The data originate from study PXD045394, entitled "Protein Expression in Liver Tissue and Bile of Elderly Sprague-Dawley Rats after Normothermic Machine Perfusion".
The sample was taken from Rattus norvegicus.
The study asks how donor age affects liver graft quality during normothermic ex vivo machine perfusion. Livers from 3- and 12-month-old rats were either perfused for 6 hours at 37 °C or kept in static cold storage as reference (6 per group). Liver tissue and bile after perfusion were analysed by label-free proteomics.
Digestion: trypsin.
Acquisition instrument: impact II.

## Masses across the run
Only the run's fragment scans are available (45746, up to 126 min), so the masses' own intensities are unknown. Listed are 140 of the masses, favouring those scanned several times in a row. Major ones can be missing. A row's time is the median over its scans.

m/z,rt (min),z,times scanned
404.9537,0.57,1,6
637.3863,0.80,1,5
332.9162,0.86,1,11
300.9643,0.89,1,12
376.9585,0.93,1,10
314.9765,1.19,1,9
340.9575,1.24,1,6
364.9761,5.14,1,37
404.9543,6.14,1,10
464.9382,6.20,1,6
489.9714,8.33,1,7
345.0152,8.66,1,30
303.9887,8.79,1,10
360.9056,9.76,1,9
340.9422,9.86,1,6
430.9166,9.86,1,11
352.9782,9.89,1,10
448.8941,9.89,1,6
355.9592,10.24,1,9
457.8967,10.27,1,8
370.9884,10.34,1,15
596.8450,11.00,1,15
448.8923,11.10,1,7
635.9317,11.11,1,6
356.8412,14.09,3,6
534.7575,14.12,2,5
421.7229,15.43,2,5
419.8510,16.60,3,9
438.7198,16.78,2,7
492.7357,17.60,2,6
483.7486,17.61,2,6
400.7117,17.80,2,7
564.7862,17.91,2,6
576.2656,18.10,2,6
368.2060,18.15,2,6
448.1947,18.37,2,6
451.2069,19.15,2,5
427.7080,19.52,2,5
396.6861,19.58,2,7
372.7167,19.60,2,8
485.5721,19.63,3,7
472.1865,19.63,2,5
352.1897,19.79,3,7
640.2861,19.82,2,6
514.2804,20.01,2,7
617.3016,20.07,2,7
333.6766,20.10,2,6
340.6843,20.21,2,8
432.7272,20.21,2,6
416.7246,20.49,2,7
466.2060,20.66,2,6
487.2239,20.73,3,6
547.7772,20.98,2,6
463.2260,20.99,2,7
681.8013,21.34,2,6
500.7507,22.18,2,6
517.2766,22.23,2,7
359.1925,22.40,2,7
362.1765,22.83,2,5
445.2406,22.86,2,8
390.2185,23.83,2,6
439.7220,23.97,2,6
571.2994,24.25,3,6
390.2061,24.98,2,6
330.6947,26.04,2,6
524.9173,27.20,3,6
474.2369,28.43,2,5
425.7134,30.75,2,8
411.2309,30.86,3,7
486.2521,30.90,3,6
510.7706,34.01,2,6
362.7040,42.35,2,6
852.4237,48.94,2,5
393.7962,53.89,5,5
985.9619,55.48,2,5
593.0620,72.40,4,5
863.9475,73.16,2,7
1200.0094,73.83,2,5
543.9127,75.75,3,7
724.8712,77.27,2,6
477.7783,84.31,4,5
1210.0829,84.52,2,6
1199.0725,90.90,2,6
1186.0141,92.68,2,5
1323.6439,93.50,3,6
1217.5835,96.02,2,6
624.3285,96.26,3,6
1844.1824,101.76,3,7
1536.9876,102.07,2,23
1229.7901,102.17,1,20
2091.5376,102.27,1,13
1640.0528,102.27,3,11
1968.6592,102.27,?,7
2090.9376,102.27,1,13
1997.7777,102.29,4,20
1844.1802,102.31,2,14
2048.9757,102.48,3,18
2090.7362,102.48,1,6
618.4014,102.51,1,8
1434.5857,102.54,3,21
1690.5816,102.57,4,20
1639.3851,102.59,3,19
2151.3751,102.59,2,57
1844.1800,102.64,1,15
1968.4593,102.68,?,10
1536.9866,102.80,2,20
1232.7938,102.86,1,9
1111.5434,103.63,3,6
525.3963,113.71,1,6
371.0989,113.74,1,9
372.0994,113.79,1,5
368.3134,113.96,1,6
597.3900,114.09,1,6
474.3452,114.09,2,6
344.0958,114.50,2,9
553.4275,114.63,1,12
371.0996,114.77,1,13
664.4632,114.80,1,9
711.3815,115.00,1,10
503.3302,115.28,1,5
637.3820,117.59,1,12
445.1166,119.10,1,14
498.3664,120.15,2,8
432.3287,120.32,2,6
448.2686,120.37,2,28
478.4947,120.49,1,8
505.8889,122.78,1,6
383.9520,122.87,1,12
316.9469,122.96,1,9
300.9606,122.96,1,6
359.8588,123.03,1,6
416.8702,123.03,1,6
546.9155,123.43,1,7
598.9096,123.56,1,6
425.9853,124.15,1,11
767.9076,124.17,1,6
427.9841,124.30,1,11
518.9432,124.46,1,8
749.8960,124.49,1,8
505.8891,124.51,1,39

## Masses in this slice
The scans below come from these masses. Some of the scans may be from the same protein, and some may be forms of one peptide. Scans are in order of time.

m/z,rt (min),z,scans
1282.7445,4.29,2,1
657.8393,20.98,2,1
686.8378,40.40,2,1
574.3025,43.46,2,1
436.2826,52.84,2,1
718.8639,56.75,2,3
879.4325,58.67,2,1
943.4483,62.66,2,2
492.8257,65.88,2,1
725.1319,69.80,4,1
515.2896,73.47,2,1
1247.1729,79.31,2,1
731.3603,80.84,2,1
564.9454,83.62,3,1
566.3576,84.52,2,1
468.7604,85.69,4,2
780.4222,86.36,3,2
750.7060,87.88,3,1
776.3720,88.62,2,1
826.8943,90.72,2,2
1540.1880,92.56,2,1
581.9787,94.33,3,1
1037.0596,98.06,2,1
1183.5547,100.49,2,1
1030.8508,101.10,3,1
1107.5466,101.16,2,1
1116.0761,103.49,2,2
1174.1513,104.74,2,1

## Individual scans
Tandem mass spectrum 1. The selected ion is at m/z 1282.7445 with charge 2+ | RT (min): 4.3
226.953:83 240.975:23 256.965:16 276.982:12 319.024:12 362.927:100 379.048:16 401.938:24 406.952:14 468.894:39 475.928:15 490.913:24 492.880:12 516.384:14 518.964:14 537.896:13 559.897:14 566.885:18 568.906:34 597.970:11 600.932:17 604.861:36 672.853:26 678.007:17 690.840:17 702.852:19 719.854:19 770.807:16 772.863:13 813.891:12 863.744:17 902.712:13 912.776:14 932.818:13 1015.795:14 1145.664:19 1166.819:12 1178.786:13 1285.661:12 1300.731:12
First choice: no reliable match

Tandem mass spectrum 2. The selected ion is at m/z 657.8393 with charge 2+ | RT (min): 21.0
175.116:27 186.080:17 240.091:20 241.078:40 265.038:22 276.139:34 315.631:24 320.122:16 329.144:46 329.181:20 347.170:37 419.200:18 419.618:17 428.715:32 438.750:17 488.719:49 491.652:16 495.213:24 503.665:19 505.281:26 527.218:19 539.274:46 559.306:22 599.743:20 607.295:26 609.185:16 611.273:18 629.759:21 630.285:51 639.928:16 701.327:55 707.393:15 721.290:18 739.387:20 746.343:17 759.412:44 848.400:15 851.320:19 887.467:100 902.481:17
First choice: EQAVQSLQQQR, unlikely, 35%
Protein: Early endosome antigen 1 (Eea1, A0A8I6AIN6), if the peptide is right
Ion assignments: y7 = 887.467; b3 = 329.144; y6 = 759.412; b2-NH3 = 241.078; y1 = 175.116; internal QSL = 329.181

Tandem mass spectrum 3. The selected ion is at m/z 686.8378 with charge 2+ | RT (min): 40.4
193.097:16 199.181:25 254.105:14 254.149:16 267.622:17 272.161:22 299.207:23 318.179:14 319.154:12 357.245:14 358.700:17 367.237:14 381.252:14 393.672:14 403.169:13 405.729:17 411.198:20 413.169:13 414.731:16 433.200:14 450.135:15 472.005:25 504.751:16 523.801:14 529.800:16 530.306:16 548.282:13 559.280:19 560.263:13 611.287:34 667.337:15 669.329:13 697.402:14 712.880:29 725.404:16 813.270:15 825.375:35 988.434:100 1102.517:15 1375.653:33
First choice: GTLIYTNYENGK, probable, 85%
Protein: Glutathione S-transferase P (Gstp1, P04906)
Ion assignments: y8 = 988.434; y7 = 825.375; b3 = 272.161; b3-H2O = 254.149; b5-H2O = 530.306; b4-H2O = 367.237; y3 = 318.179

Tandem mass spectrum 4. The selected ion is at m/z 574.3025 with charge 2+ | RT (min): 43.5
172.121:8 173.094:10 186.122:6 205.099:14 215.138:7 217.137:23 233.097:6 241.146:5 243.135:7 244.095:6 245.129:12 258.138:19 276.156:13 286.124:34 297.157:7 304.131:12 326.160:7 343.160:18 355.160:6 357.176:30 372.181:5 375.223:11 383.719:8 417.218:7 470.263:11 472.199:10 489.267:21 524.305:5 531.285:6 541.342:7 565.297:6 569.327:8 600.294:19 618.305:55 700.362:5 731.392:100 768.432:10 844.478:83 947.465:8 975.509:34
First choice: ATMLIENVEK, confident, 99%
Protein: Long-chain-fatty-acid--CoA ligase 5 (Acsl5, O88813)
Ion assignments: y6 = 731.392; y7 = 844.478; y5 = 618.305; y8 = 975.509; b3-H2O = 286.124; internal IEN = 357.176; y4 = 489.267; y5-H2O = 600.294; internal ENV = 343.160; internal TM-CO = 205.099; y2 = 276.156; b3 = 304.131; y3 = 375.223; internal LIEN = 470.263; b2 = 173.094; internal IE-CO = 215.138; internal IE = 243.135; b4 = 417.218; precursor-H2O^2 = 565.297; internal TM = 233.097; internal EN = 244.095

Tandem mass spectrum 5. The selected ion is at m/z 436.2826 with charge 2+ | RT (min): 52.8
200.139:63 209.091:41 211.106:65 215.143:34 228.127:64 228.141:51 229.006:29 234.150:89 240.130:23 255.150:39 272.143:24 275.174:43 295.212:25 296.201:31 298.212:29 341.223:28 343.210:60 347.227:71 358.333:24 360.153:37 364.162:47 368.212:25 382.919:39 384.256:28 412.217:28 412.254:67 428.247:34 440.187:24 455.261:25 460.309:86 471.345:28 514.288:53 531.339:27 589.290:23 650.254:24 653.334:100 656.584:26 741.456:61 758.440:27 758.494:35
First choice: no peptide assigned

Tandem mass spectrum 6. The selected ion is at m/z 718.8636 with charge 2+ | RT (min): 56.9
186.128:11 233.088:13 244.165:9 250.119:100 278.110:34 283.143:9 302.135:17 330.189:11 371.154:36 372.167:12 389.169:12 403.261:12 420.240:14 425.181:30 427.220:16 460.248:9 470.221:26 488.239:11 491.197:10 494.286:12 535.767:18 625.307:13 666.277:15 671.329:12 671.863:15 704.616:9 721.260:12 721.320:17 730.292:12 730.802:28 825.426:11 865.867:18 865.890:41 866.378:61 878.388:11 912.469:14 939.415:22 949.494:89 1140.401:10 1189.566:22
First choice: SVDSVPNLVTDYK, probable, 90%
Protein: All-trans-retinol dehydrogenase [NAD(+)] ADH4 (Adh4, Q64563)
Ion assignments: y8 = 949.494; b4-H2O = 371.154; b5-H2O = 470.221; b3 = 302.135; y5 = 625.307; b4 = 389.169; b5 = 488.239

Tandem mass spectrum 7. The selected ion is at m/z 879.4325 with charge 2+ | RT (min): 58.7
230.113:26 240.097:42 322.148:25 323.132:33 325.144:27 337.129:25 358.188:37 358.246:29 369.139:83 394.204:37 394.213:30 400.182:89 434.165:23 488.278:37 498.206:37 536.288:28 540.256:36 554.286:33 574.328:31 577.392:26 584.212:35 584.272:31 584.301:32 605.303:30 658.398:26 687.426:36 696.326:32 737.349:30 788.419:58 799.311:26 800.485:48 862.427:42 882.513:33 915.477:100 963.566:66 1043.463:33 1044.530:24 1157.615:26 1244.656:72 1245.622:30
First choice: QEQQSLEQEGLEALR, confident, 99%
Protein: Secernin-2 (Scrn2, Q6AYR8)
Ion assignments: y8 = 915.477; b3-NH3 = 369.139; y11 = 1244.656; b2-H2O = 240.097; y4 = 488.278; b6-H2O = 696.326; y7^2 = 394.213; a2 = 230.113; y10 = 1157.615; y6 = 658.398; y9 = 1044.530

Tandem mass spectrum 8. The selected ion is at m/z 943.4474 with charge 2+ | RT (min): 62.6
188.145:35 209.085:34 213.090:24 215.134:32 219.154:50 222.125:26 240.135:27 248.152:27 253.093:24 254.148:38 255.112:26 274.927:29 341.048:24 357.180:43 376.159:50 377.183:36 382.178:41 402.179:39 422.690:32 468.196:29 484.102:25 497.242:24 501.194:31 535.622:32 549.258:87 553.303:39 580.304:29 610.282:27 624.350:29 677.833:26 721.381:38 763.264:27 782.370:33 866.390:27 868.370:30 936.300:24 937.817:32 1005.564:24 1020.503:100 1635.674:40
First choice: GQSFFVEAPDSPATAAYK, possible, 60%
Protein: Cytosolic Fe-S cluster assembly factor NUBP1 (Nubp1, Q5I0L4), if the peptide is right
Ion assignments: y10 = 1020.503; b4-H2O = 402.179; y5 = 553.303; y7 = 721.381; b8 = 866.390; b3-H2O = 255.112

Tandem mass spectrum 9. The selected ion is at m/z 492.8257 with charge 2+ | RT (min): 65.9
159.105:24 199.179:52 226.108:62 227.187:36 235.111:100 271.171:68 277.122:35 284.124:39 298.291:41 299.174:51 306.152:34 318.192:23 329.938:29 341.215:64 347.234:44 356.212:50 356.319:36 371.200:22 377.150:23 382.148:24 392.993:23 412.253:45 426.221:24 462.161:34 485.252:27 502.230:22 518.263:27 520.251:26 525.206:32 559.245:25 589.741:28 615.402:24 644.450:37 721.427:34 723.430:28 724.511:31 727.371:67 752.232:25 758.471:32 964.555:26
First choice: LLNLAIISK, unlikely, 30%
Protein: Long-chain-fatty-acid--CoA ligase 5 (Acsl5, O88813), if the peptide is right
Ion assignments: b3 = 341.215; a2 = 199.179; y3 = 347.234; y7 = 758.471

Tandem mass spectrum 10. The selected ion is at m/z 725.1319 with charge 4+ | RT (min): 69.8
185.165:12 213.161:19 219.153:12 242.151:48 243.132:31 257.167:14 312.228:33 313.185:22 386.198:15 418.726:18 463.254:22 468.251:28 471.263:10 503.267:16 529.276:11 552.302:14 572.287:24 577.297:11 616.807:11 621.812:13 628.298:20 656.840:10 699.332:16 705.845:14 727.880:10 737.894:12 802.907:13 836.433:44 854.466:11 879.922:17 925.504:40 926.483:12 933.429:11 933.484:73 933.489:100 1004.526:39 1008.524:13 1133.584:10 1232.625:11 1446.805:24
First choice: AAVAWEAGKPLSIEEIEVAPPQAHEVR, probable, 90%
Protein: a variant or close relative of All-trans-retinol dehydrogenase [NAD(+)] ADH4 (Adh4, Q64563)
Ion assignments: y8 = 933.489; b3 = 242.151; y7 = 836.433; y9 = 1004.526; internal IE = 243.132; b4 = 313.185; b6 = 628.298; y7^2 = 418.726; b7 = 699.332; y3-NH3 = 386.198; y10^2 = 552.302; y13^2 = 737.894; y11 = 1232.625

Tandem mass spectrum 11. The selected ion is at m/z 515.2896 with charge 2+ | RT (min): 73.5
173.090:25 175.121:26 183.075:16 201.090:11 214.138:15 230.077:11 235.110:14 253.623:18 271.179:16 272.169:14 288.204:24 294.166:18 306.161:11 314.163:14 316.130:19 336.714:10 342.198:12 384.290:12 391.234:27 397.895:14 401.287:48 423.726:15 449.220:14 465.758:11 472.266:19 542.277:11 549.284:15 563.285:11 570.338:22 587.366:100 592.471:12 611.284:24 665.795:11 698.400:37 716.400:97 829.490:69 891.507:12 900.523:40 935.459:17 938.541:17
First choice: EALEWLLR, confident, 99%
Protein: Xaa-Pro aminopeptidase 1 (Xpnpep1, O54975)
Ion assignments: y4 = 587.366; y5 = 716.400; y6 = 829.490; y3 = 401.287; y7 = 900.523; y5-H2O = 698.400; y1 = 175.121; a2 = 173.090; y2 = 288.204; b5-H2O = 611.284; y4-NH3 = 570.338; internal EW = 316.130; b2-H2O = 183.075; y2-NH3 = 271.179; b2 = 201.090

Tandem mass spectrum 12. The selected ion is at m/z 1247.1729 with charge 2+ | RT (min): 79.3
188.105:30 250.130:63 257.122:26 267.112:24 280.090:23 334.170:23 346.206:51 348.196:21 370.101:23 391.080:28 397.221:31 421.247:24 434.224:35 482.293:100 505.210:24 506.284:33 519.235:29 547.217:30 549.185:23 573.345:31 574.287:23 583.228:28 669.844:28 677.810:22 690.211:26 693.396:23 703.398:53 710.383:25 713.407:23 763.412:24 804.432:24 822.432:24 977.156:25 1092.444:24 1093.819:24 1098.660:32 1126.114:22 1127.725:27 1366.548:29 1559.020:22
First choice: LEGPLPASGISPGTLVTVTATGQAAGK, possible, 60%
Protein: Iron-sulfur cluster assembly factor IBA57, mitochondrial (Iba57, D4ADG2), if the peptide is right
Ion assignments: y4 = 346.206; y9 = 804.432; b9 = 822.432; y25^2 = 1126.114

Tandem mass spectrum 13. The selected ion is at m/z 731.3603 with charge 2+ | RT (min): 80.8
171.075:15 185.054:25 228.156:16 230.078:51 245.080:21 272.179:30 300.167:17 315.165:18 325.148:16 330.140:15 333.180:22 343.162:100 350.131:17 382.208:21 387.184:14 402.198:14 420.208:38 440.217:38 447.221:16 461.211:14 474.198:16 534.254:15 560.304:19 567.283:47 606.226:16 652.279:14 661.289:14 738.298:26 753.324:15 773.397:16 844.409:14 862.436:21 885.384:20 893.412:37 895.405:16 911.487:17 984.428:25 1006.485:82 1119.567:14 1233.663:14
First choice: NDLILYYFSDAK, confident, 99%
Protein: Long-chain-fatty-acid--CoA ligase 5 (Acsl5, O88813)
Ion assignments: b3 = 343.162; y8 = 1006.485; b2 = 230.078; y5 = 567.283; y4 = 420.208; internal LYY = 440.217; y7 = 893.412; y3 = 333.180; a3 = 315.165; b3-H2O = 325.148; y9 = 1119.567; y4-H2O = 402.198

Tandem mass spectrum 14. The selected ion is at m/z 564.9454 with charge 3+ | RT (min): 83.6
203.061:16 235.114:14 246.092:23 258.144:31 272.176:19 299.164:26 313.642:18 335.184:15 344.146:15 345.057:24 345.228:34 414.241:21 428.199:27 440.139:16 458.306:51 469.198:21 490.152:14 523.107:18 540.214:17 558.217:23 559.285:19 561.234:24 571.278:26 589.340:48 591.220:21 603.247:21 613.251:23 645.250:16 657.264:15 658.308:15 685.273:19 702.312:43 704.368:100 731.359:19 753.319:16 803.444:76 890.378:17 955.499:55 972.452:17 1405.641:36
First choice: VDEMNISTVDMILGR, confident, 99%
Protein: All-trans-retinol dehydrogenase [NAD(+)] ADH4 (Adh4, Q64563)
Ion assignments: y6 = 704.368; y7 = 803.444; y4 = 458.306; y5 = 589.340; b6 = 702.312; y3 = 345.228; internal MN = 246.092; y13-NH3^2 = 731.359; b6-NH3 = 685.273; b9-NH3 = 972.452; b8 = 890.378; b3 = 344.146

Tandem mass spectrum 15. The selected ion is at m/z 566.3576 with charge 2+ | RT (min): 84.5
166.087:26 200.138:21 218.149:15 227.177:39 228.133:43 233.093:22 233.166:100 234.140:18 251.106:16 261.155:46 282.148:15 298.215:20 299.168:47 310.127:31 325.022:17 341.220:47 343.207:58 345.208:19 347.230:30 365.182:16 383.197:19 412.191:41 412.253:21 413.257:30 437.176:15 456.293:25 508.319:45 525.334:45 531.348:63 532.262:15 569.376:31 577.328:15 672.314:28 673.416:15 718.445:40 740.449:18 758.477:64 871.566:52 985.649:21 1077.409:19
First choice: FLLNLAIISK, probable, 90%
Protein: Long-chain-fatty-acid--CoA ligase 5 (Acsl5, O88813)
Ion assignments: a2 = 233.166; y7 = 758.477; y5 = 531.348; y8 = 871.566; internal LLN = 341.220; b2 = 261.155; y3 = 347.230; internal LNLA = 412.253

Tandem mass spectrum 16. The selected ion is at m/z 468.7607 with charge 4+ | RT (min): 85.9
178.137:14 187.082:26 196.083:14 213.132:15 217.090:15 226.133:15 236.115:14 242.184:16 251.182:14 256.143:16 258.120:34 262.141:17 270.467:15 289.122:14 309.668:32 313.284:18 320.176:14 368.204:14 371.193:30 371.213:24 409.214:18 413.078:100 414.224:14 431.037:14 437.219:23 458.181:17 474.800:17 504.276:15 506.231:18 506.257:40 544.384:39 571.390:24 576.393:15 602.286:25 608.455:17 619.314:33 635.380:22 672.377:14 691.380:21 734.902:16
First choice: KFDLDLLVTHALPFDK, probable, 90%
Protein: All-trans-retinol dehydrogenase [NAD(+)] ADH4 (Adh4, Q64563)
Ion assignments: y4 = 506.257; b5 = 619.314; b5-NH3 = 602.286; y13^4 = 371.213; y3 = 409.214; y2 = 262.141; b4 = 504.276; y7^2 = 414.224; y6-H2O = 672.377

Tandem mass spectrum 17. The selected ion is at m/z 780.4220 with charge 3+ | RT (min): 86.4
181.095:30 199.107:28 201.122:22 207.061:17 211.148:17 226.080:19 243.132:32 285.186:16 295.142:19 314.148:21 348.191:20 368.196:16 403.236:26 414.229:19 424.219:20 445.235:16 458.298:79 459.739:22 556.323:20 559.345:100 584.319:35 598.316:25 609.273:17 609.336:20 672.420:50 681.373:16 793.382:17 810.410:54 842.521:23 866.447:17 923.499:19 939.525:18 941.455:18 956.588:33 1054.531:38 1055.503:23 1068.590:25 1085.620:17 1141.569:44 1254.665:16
First choice: SIFVHPEPFSIENGLLTPTLK, confident, 99%
Protein: Long-chain-fatty-acid--CoA ligase 5 (Acsl5, O88813)
Ion assignments: y5 = 559.345; y4 = 458.298; b7 = 810.410; y6 = 672.420; b10 = 1141.569; b9 = 1054.531; b5 = 584.319; y9 = 956.588; internal IE = 243.132; internal TP-H2O = 181.095; internal TP = 199.107; y10-NH3 = 1068.590; y8 = 842.521; b2 = 201.122; a5 = 556.323; b3 = 348.191; y10 = 1085.620; b6 = 681.373; b11 = 1254.665; b8-H2O^2 = 445.235

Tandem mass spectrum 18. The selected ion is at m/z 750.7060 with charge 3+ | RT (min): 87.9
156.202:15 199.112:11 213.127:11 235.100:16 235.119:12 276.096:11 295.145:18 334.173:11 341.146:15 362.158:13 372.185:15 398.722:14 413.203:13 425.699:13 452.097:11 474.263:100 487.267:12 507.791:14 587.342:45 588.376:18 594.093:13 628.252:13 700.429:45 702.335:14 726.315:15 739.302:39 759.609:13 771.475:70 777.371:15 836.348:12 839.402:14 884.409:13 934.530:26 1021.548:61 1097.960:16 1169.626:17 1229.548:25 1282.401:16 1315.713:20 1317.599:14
First choice: GSDVEHNPVFFSYAIIGLER, probable, 90%
Protein: Xaa-Pro aminopeptidase 1 (Xpnpep1, O54975)
Ion assignments: y4 = 474.263; y7 = 771.475; y9 = 1021.548; y5 = 587.342; y6 = 700.429; b7 = 739.302; y8 = 934.530; b11 = 1229.548; y11 = 1315.713; b4-H2O = 341.146; b8 = 836.348

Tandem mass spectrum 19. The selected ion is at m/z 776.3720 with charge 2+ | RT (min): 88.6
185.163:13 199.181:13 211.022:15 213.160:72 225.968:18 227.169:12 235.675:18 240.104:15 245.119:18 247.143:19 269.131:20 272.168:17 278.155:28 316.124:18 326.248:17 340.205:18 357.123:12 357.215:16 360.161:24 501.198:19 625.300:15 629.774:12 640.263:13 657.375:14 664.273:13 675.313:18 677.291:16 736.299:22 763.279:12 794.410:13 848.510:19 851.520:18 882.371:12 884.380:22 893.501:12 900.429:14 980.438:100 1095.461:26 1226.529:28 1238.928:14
First choice: VILMDPFDDDLMK, likely, 80%
Protein: Long-chain-fatty-acid--CoA ligase 5 (Acsl5, O88813), if the peptide is right
Ion assignments: y8 = 980.438; b2 = 213.160; y2 = 278.155; y10 = 1226.529; y9 = 1095.461; internal LMD = 360.161; b3 = 326.248; a2 = 185.163

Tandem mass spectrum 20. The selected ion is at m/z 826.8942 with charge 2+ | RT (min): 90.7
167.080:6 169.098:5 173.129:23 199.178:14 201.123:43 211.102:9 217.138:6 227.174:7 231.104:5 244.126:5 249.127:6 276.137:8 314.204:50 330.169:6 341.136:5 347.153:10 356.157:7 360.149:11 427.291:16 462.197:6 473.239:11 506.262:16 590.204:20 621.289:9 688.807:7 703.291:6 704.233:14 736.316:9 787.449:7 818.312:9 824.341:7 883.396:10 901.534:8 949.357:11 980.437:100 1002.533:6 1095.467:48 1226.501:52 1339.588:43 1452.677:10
First choice: TVILMDPFDDDLMK, confident, 99%
Protein: Long-chain-fatty-acid--CoA ligase 5 (Acsl5, O88813)
Ion assignments: y8 = 980.437; y10 = 1226.501; b3 = 314.204; y9 = 1095.467; b2 = 201.123; y11 = 1339.588; a2 = 173.129; internal PFDDD = 590.204; b4 = 427.291; y4 = 506.262; internal IL-CO = 199.178; internal ILMD = 473.239; y12 = 1452.677; y7 = 883.396; y6 = 736.316; y5 = 621.289; internal IL = 227.174; internal PFDDDL = 703.291

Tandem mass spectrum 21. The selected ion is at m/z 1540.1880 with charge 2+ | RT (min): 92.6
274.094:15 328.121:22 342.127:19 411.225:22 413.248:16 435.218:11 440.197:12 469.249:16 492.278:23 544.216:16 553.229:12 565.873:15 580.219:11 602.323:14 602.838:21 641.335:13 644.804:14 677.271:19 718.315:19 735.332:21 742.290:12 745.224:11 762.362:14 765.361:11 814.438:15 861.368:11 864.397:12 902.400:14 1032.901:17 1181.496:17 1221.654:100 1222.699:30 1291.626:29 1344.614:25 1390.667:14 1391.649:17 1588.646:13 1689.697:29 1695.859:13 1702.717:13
First choice: TFSDEPLEAGMIVTDEPGYYEDGAFGIR, possible, 60%
Protein: Xaa-Pro aminopeptidase 1 (Xpnpep1, O54975), if the peptide is right
Ion assignments: y12 = 1344.614; b6 = 677.271; b13 = 1390.667; b5 = 580.219

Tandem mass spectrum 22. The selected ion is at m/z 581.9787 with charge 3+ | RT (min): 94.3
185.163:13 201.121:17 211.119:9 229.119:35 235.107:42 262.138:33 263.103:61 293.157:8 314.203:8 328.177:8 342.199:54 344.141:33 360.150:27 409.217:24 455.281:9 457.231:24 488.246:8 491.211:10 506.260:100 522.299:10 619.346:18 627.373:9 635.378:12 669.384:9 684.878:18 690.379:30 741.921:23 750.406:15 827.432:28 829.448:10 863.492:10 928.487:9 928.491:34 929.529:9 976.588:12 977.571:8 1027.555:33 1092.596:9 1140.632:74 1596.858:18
Relative to scan 16, this peptide measures about 128.10 Da lighter. Shared peaks include scan 16's y2 and y4. Shifted by that mass: scan 16's b5 to 491.211 (b4 here).
First choice: FDLDLLVTHALPFDK, confident, 99%
Protein: All-trans-retinol dehydrogenase [NAD(+)] ADH4 (Adh4, Q64563)
Ion assignments: y4 = 506.260; y10 = 1140.632; b2 = 263.103; internal LDL = 342.199; a2 = 235.107; internal DL = 229.119; y2 = 262.138; y9 = 1027.555; y6 = 690.379; y7 = 827.432; internal VTHA = 409.217; internal DLDL = 457.231; y12^2 = 684.878; y5 = 619.346; y14 = 1596.858; internal VT = 201.121; b4 = 491.211; y8 = 928.487; internal LDLL = 455.281; y11^2 = 627.373; y4-H2O = 488.246

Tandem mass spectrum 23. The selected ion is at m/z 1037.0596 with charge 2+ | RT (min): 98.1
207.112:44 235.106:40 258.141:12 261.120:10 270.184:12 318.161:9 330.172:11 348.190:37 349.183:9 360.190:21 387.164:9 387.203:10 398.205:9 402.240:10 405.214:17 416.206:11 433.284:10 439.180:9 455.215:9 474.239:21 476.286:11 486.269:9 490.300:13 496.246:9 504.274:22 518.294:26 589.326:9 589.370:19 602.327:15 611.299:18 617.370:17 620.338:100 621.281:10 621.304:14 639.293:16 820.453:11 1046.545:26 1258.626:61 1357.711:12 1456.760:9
First choice: SFLIGVVVPDPESLPSFAAK, probable, 90%
Protein: Long-chain-fatty-acid--CoA ligase 5 (Acsl5, O88813)
Ion assignments: y6 = 620.338; y12 = 1258.626; a2 = 207.112; b2 = 235.106; b3 = 348.190; y10 = 1046.545; b5 = 518.294; a6 = 589.370; internal PESLPS = 611.299; b6 = 617.370; internal PDPESL = 639.293; y6-H2O = 602.327; y12-NH3^2 = 621.304; a5 = 490.300; y8 = 820.453; internal PDPE = 439.180; y14 = 1456.760

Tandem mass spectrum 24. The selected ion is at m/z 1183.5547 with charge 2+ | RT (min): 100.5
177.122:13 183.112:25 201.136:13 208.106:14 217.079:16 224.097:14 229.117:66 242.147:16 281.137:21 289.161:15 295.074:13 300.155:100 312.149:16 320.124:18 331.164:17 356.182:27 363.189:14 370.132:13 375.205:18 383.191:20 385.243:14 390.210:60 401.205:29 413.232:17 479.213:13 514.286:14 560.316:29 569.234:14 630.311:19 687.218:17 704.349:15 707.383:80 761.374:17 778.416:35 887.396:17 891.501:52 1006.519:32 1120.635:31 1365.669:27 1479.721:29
First choice: LDAITDEENDMLDLAFGLTNR, confident, 99%
Protein: Adrenodoxin, mitochondrial (Fdx1, P24483)
Ion assignments: b3 = 300.155; y6 = 707.383; b2 = 229.117; y3 = 390.210; y8 = 891.501; y7 = 778.416; y9 = 1006.519; y5 = 560.316; y13 = 1479.721; internal DAIT = 401.205; y12 = 1365.669; b4 = 413.232; b8 = 887.396; y2 = 289.161; a4 = 385.243; b5 = 514.286

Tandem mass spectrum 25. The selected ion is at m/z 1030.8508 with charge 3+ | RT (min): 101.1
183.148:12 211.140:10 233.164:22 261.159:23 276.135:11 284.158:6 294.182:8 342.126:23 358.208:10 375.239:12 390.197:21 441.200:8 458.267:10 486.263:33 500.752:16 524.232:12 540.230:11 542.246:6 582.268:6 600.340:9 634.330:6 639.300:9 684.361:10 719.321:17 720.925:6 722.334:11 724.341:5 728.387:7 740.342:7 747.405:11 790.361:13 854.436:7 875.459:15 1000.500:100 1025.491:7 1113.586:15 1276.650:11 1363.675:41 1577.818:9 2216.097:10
First choice: FLEPIFQPTPEDVTISYLPLAHMFER, confident, 99%
Protein: Long-chain-fatty-acid--CoA ligase 5 (Acsl5, O88813)
Ion assignments: y8 = 1000.500; y11 = 1363.675; b2 = 261.159; internal PED = 342.126; a2 = 233.164; b3 = 390.197; y5 = 719.321; y8^2 = 500.752; y9 = 1113.586; b7 = 875.459; y6 = 790.361; internal PTPED = 540.230; y10 = 1276.650; internal FQ = 276.135; b6 = 747.405; y19 = 2216.097; b5 = 600.340; internal PTPEDV = 639.300; y13 = 1577.818; internal PEDVT = 542.246; y4 = 582.268

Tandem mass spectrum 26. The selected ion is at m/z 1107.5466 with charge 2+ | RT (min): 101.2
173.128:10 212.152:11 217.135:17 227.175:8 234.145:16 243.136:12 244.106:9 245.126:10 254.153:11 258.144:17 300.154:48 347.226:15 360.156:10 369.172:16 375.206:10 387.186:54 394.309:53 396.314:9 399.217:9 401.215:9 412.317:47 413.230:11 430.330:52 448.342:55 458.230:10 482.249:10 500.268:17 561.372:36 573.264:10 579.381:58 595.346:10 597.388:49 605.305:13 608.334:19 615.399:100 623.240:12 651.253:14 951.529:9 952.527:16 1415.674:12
First choice: TVGEILWGYEDPFVNFLSK, probable, 90%
Protein: Scavenger receptor class B member 1 (Scarb1, P97943)
Ion assignments: b4 = 387.186; internal GEI = 300.154; y5 = 608.334; b3 = 258.144; b5 = 500.268; y2 = 234.145; b4-H2O = 369.172; y3 = 347.226; internal PFVNF = 605.305; y12 = 1415.674; b5-H2O = 482.249; a2 = 173.128; b6-H2O = 595.346; internal DPF = 360.156; y8 = 951.529

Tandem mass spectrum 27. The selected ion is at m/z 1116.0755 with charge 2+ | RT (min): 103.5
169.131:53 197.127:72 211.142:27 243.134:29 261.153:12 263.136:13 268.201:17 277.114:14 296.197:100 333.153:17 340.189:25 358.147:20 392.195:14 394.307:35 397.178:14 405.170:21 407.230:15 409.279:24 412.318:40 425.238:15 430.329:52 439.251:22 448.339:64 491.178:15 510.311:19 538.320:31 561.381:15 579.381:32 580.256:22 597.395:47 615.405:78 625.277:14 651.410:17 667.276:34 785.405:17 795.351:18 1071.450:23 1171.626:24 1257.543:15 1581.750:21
First choice: IEPVVLPLLWFEQSGMMGGK, confident, 99%
Protein: Scavenger receptor class B member 1 (Scarb1, P97943)
Ion assignments: b5 = 538.320; b2 = 243.134; b3 = 340.189; y10 = 1071.450; b4 = 439.251; y6 = 580.256; y8 = 795.351; b6 = 651.410; y11 = 1257.543; y4 = 392.195; y3 = 261.153

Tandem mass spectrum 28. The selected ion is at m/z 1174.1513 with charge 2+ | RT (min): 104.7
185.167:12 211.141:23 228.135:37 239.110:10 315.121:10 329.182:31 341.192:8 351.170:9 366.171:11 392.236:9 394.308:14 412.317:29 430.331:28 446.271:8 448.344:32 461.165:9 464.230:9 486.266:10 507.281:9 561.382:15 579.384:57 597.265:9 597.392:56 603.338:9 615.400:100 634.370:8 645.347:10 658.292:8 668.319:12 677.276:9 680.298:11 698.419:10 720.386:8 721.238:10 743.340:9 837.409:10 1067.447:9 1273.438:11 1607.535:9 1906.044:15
First choice: no confident match

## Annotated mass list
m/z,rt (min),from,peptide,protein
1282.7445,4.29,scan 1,unassigned,-
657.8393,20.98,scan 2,EQAVQSLQQQR (only a guess),"Eea1, if the peptide is right"
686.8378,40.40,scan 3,GTLIYTNYENGK,Gstp1
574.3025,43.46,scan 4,ATMLIENVEK,Acsl5
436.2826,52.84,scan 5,unassigned,-
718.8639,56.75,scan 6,SVDSVPNLVTDYK,Adh4
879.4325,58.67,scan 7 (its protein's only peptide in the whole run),QEQQSLEQEGLEALR,Scrn2 (rests on one peptide)
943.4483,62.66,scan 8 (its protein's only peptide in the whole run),GQSFFVEAPDSPATAAYK (uncertain),"Nubp1, if the peptide is right (rests on one peptide)"
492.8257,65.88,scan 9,LLNLAIISK (only a guess),"Acsl5, if the peptide is right"
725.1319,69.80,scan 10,AAVAWEAGKPLSIEEIEVAPPQAHEVR,a variant or close relative of Adh4
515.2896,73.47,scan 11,EALEWLLR,Xpnpep1
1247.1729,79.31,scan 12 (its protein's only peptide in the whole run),LEGPLPASGISPGTLVTVTATGQAAGK (uncertain),"Iba57, if the peptide is right (rests on one peptide)"
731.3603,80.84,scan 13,NDLILYYFSDAK,Acsl5
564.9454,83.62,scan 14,VDEMNISTVDMILGR,Adh4
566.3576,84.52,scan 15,FLLNLAIISK,Acsl5
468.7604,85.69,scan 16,KFDLDLLVTHALPFDK,Adh4
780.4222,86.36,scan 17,SIFVHPEPFSIENGLLTPTLK,Acsl5
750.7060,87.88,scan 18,GSDVEHNPVFFSYAIIGLER,Xpnpep1
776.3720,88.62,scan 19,VILMDPFDDDLMK (uncertain),"Acsl5, if the peptide is right"
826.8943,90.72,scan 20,TVILMDPFDDDLMK,Acsl5
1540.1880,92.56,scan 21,TFSDEPLEAGMIVTDEPGYYEDGAFGIR (uncertain),"Xpnpep1, if the peptide is right"
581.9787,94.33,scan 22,FDLDLLVTHALPFDK,Adh4
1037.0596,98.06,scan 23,SFLIGVVVPDPESLPSFAAK,Acsl5
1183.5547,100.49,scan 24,LDAITDEENDMLDLAFGLTNR,Fdx1
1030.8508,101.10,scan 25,FLEPIFQPTPEDVTISYLPLAHMFER,Acsl5
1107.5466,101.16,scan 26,TVGEILWGYEDPFVNFLSK,Scarb1
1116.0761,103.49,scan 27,IEPVVLPLLWFEQSGMMGGK,Scarb1
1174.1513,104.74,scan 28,unassigned,-

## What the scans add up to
- Scans 4, 13, 15, 17, 20, 23 and 25: 7 peptides of Long-chain-fatty-acid--CoA ligase 5 (Acsl5, O88813). These scans cover residues 64-75, 191-200, 208-221, 288-313, 373-382, 580-599 and 640-660 of its 683 residues. Scans 9 and 19 may belong here too.
- Scans 6, 10, 14, 16 and 22: 5 peptides of All-trans-retinol dehydrogenase [NAD(+)] ADH4 (Adh4, Q64563) or of its close relatives.
- Scans 11 and 18: 2 peptides of Xaa-Pro aminopeptidase 1 (Xpnpep1, O54975). These scans cover residues 213-232 and 607-614 of its 623 residues. Scan 21 may belong here too.
- Scans 26 and 27: 2 peptides of Scavenger receptor class B member 1 (Scarb1, P97943). These scans cover residues 175-193 and 406-425 of its 509 residues.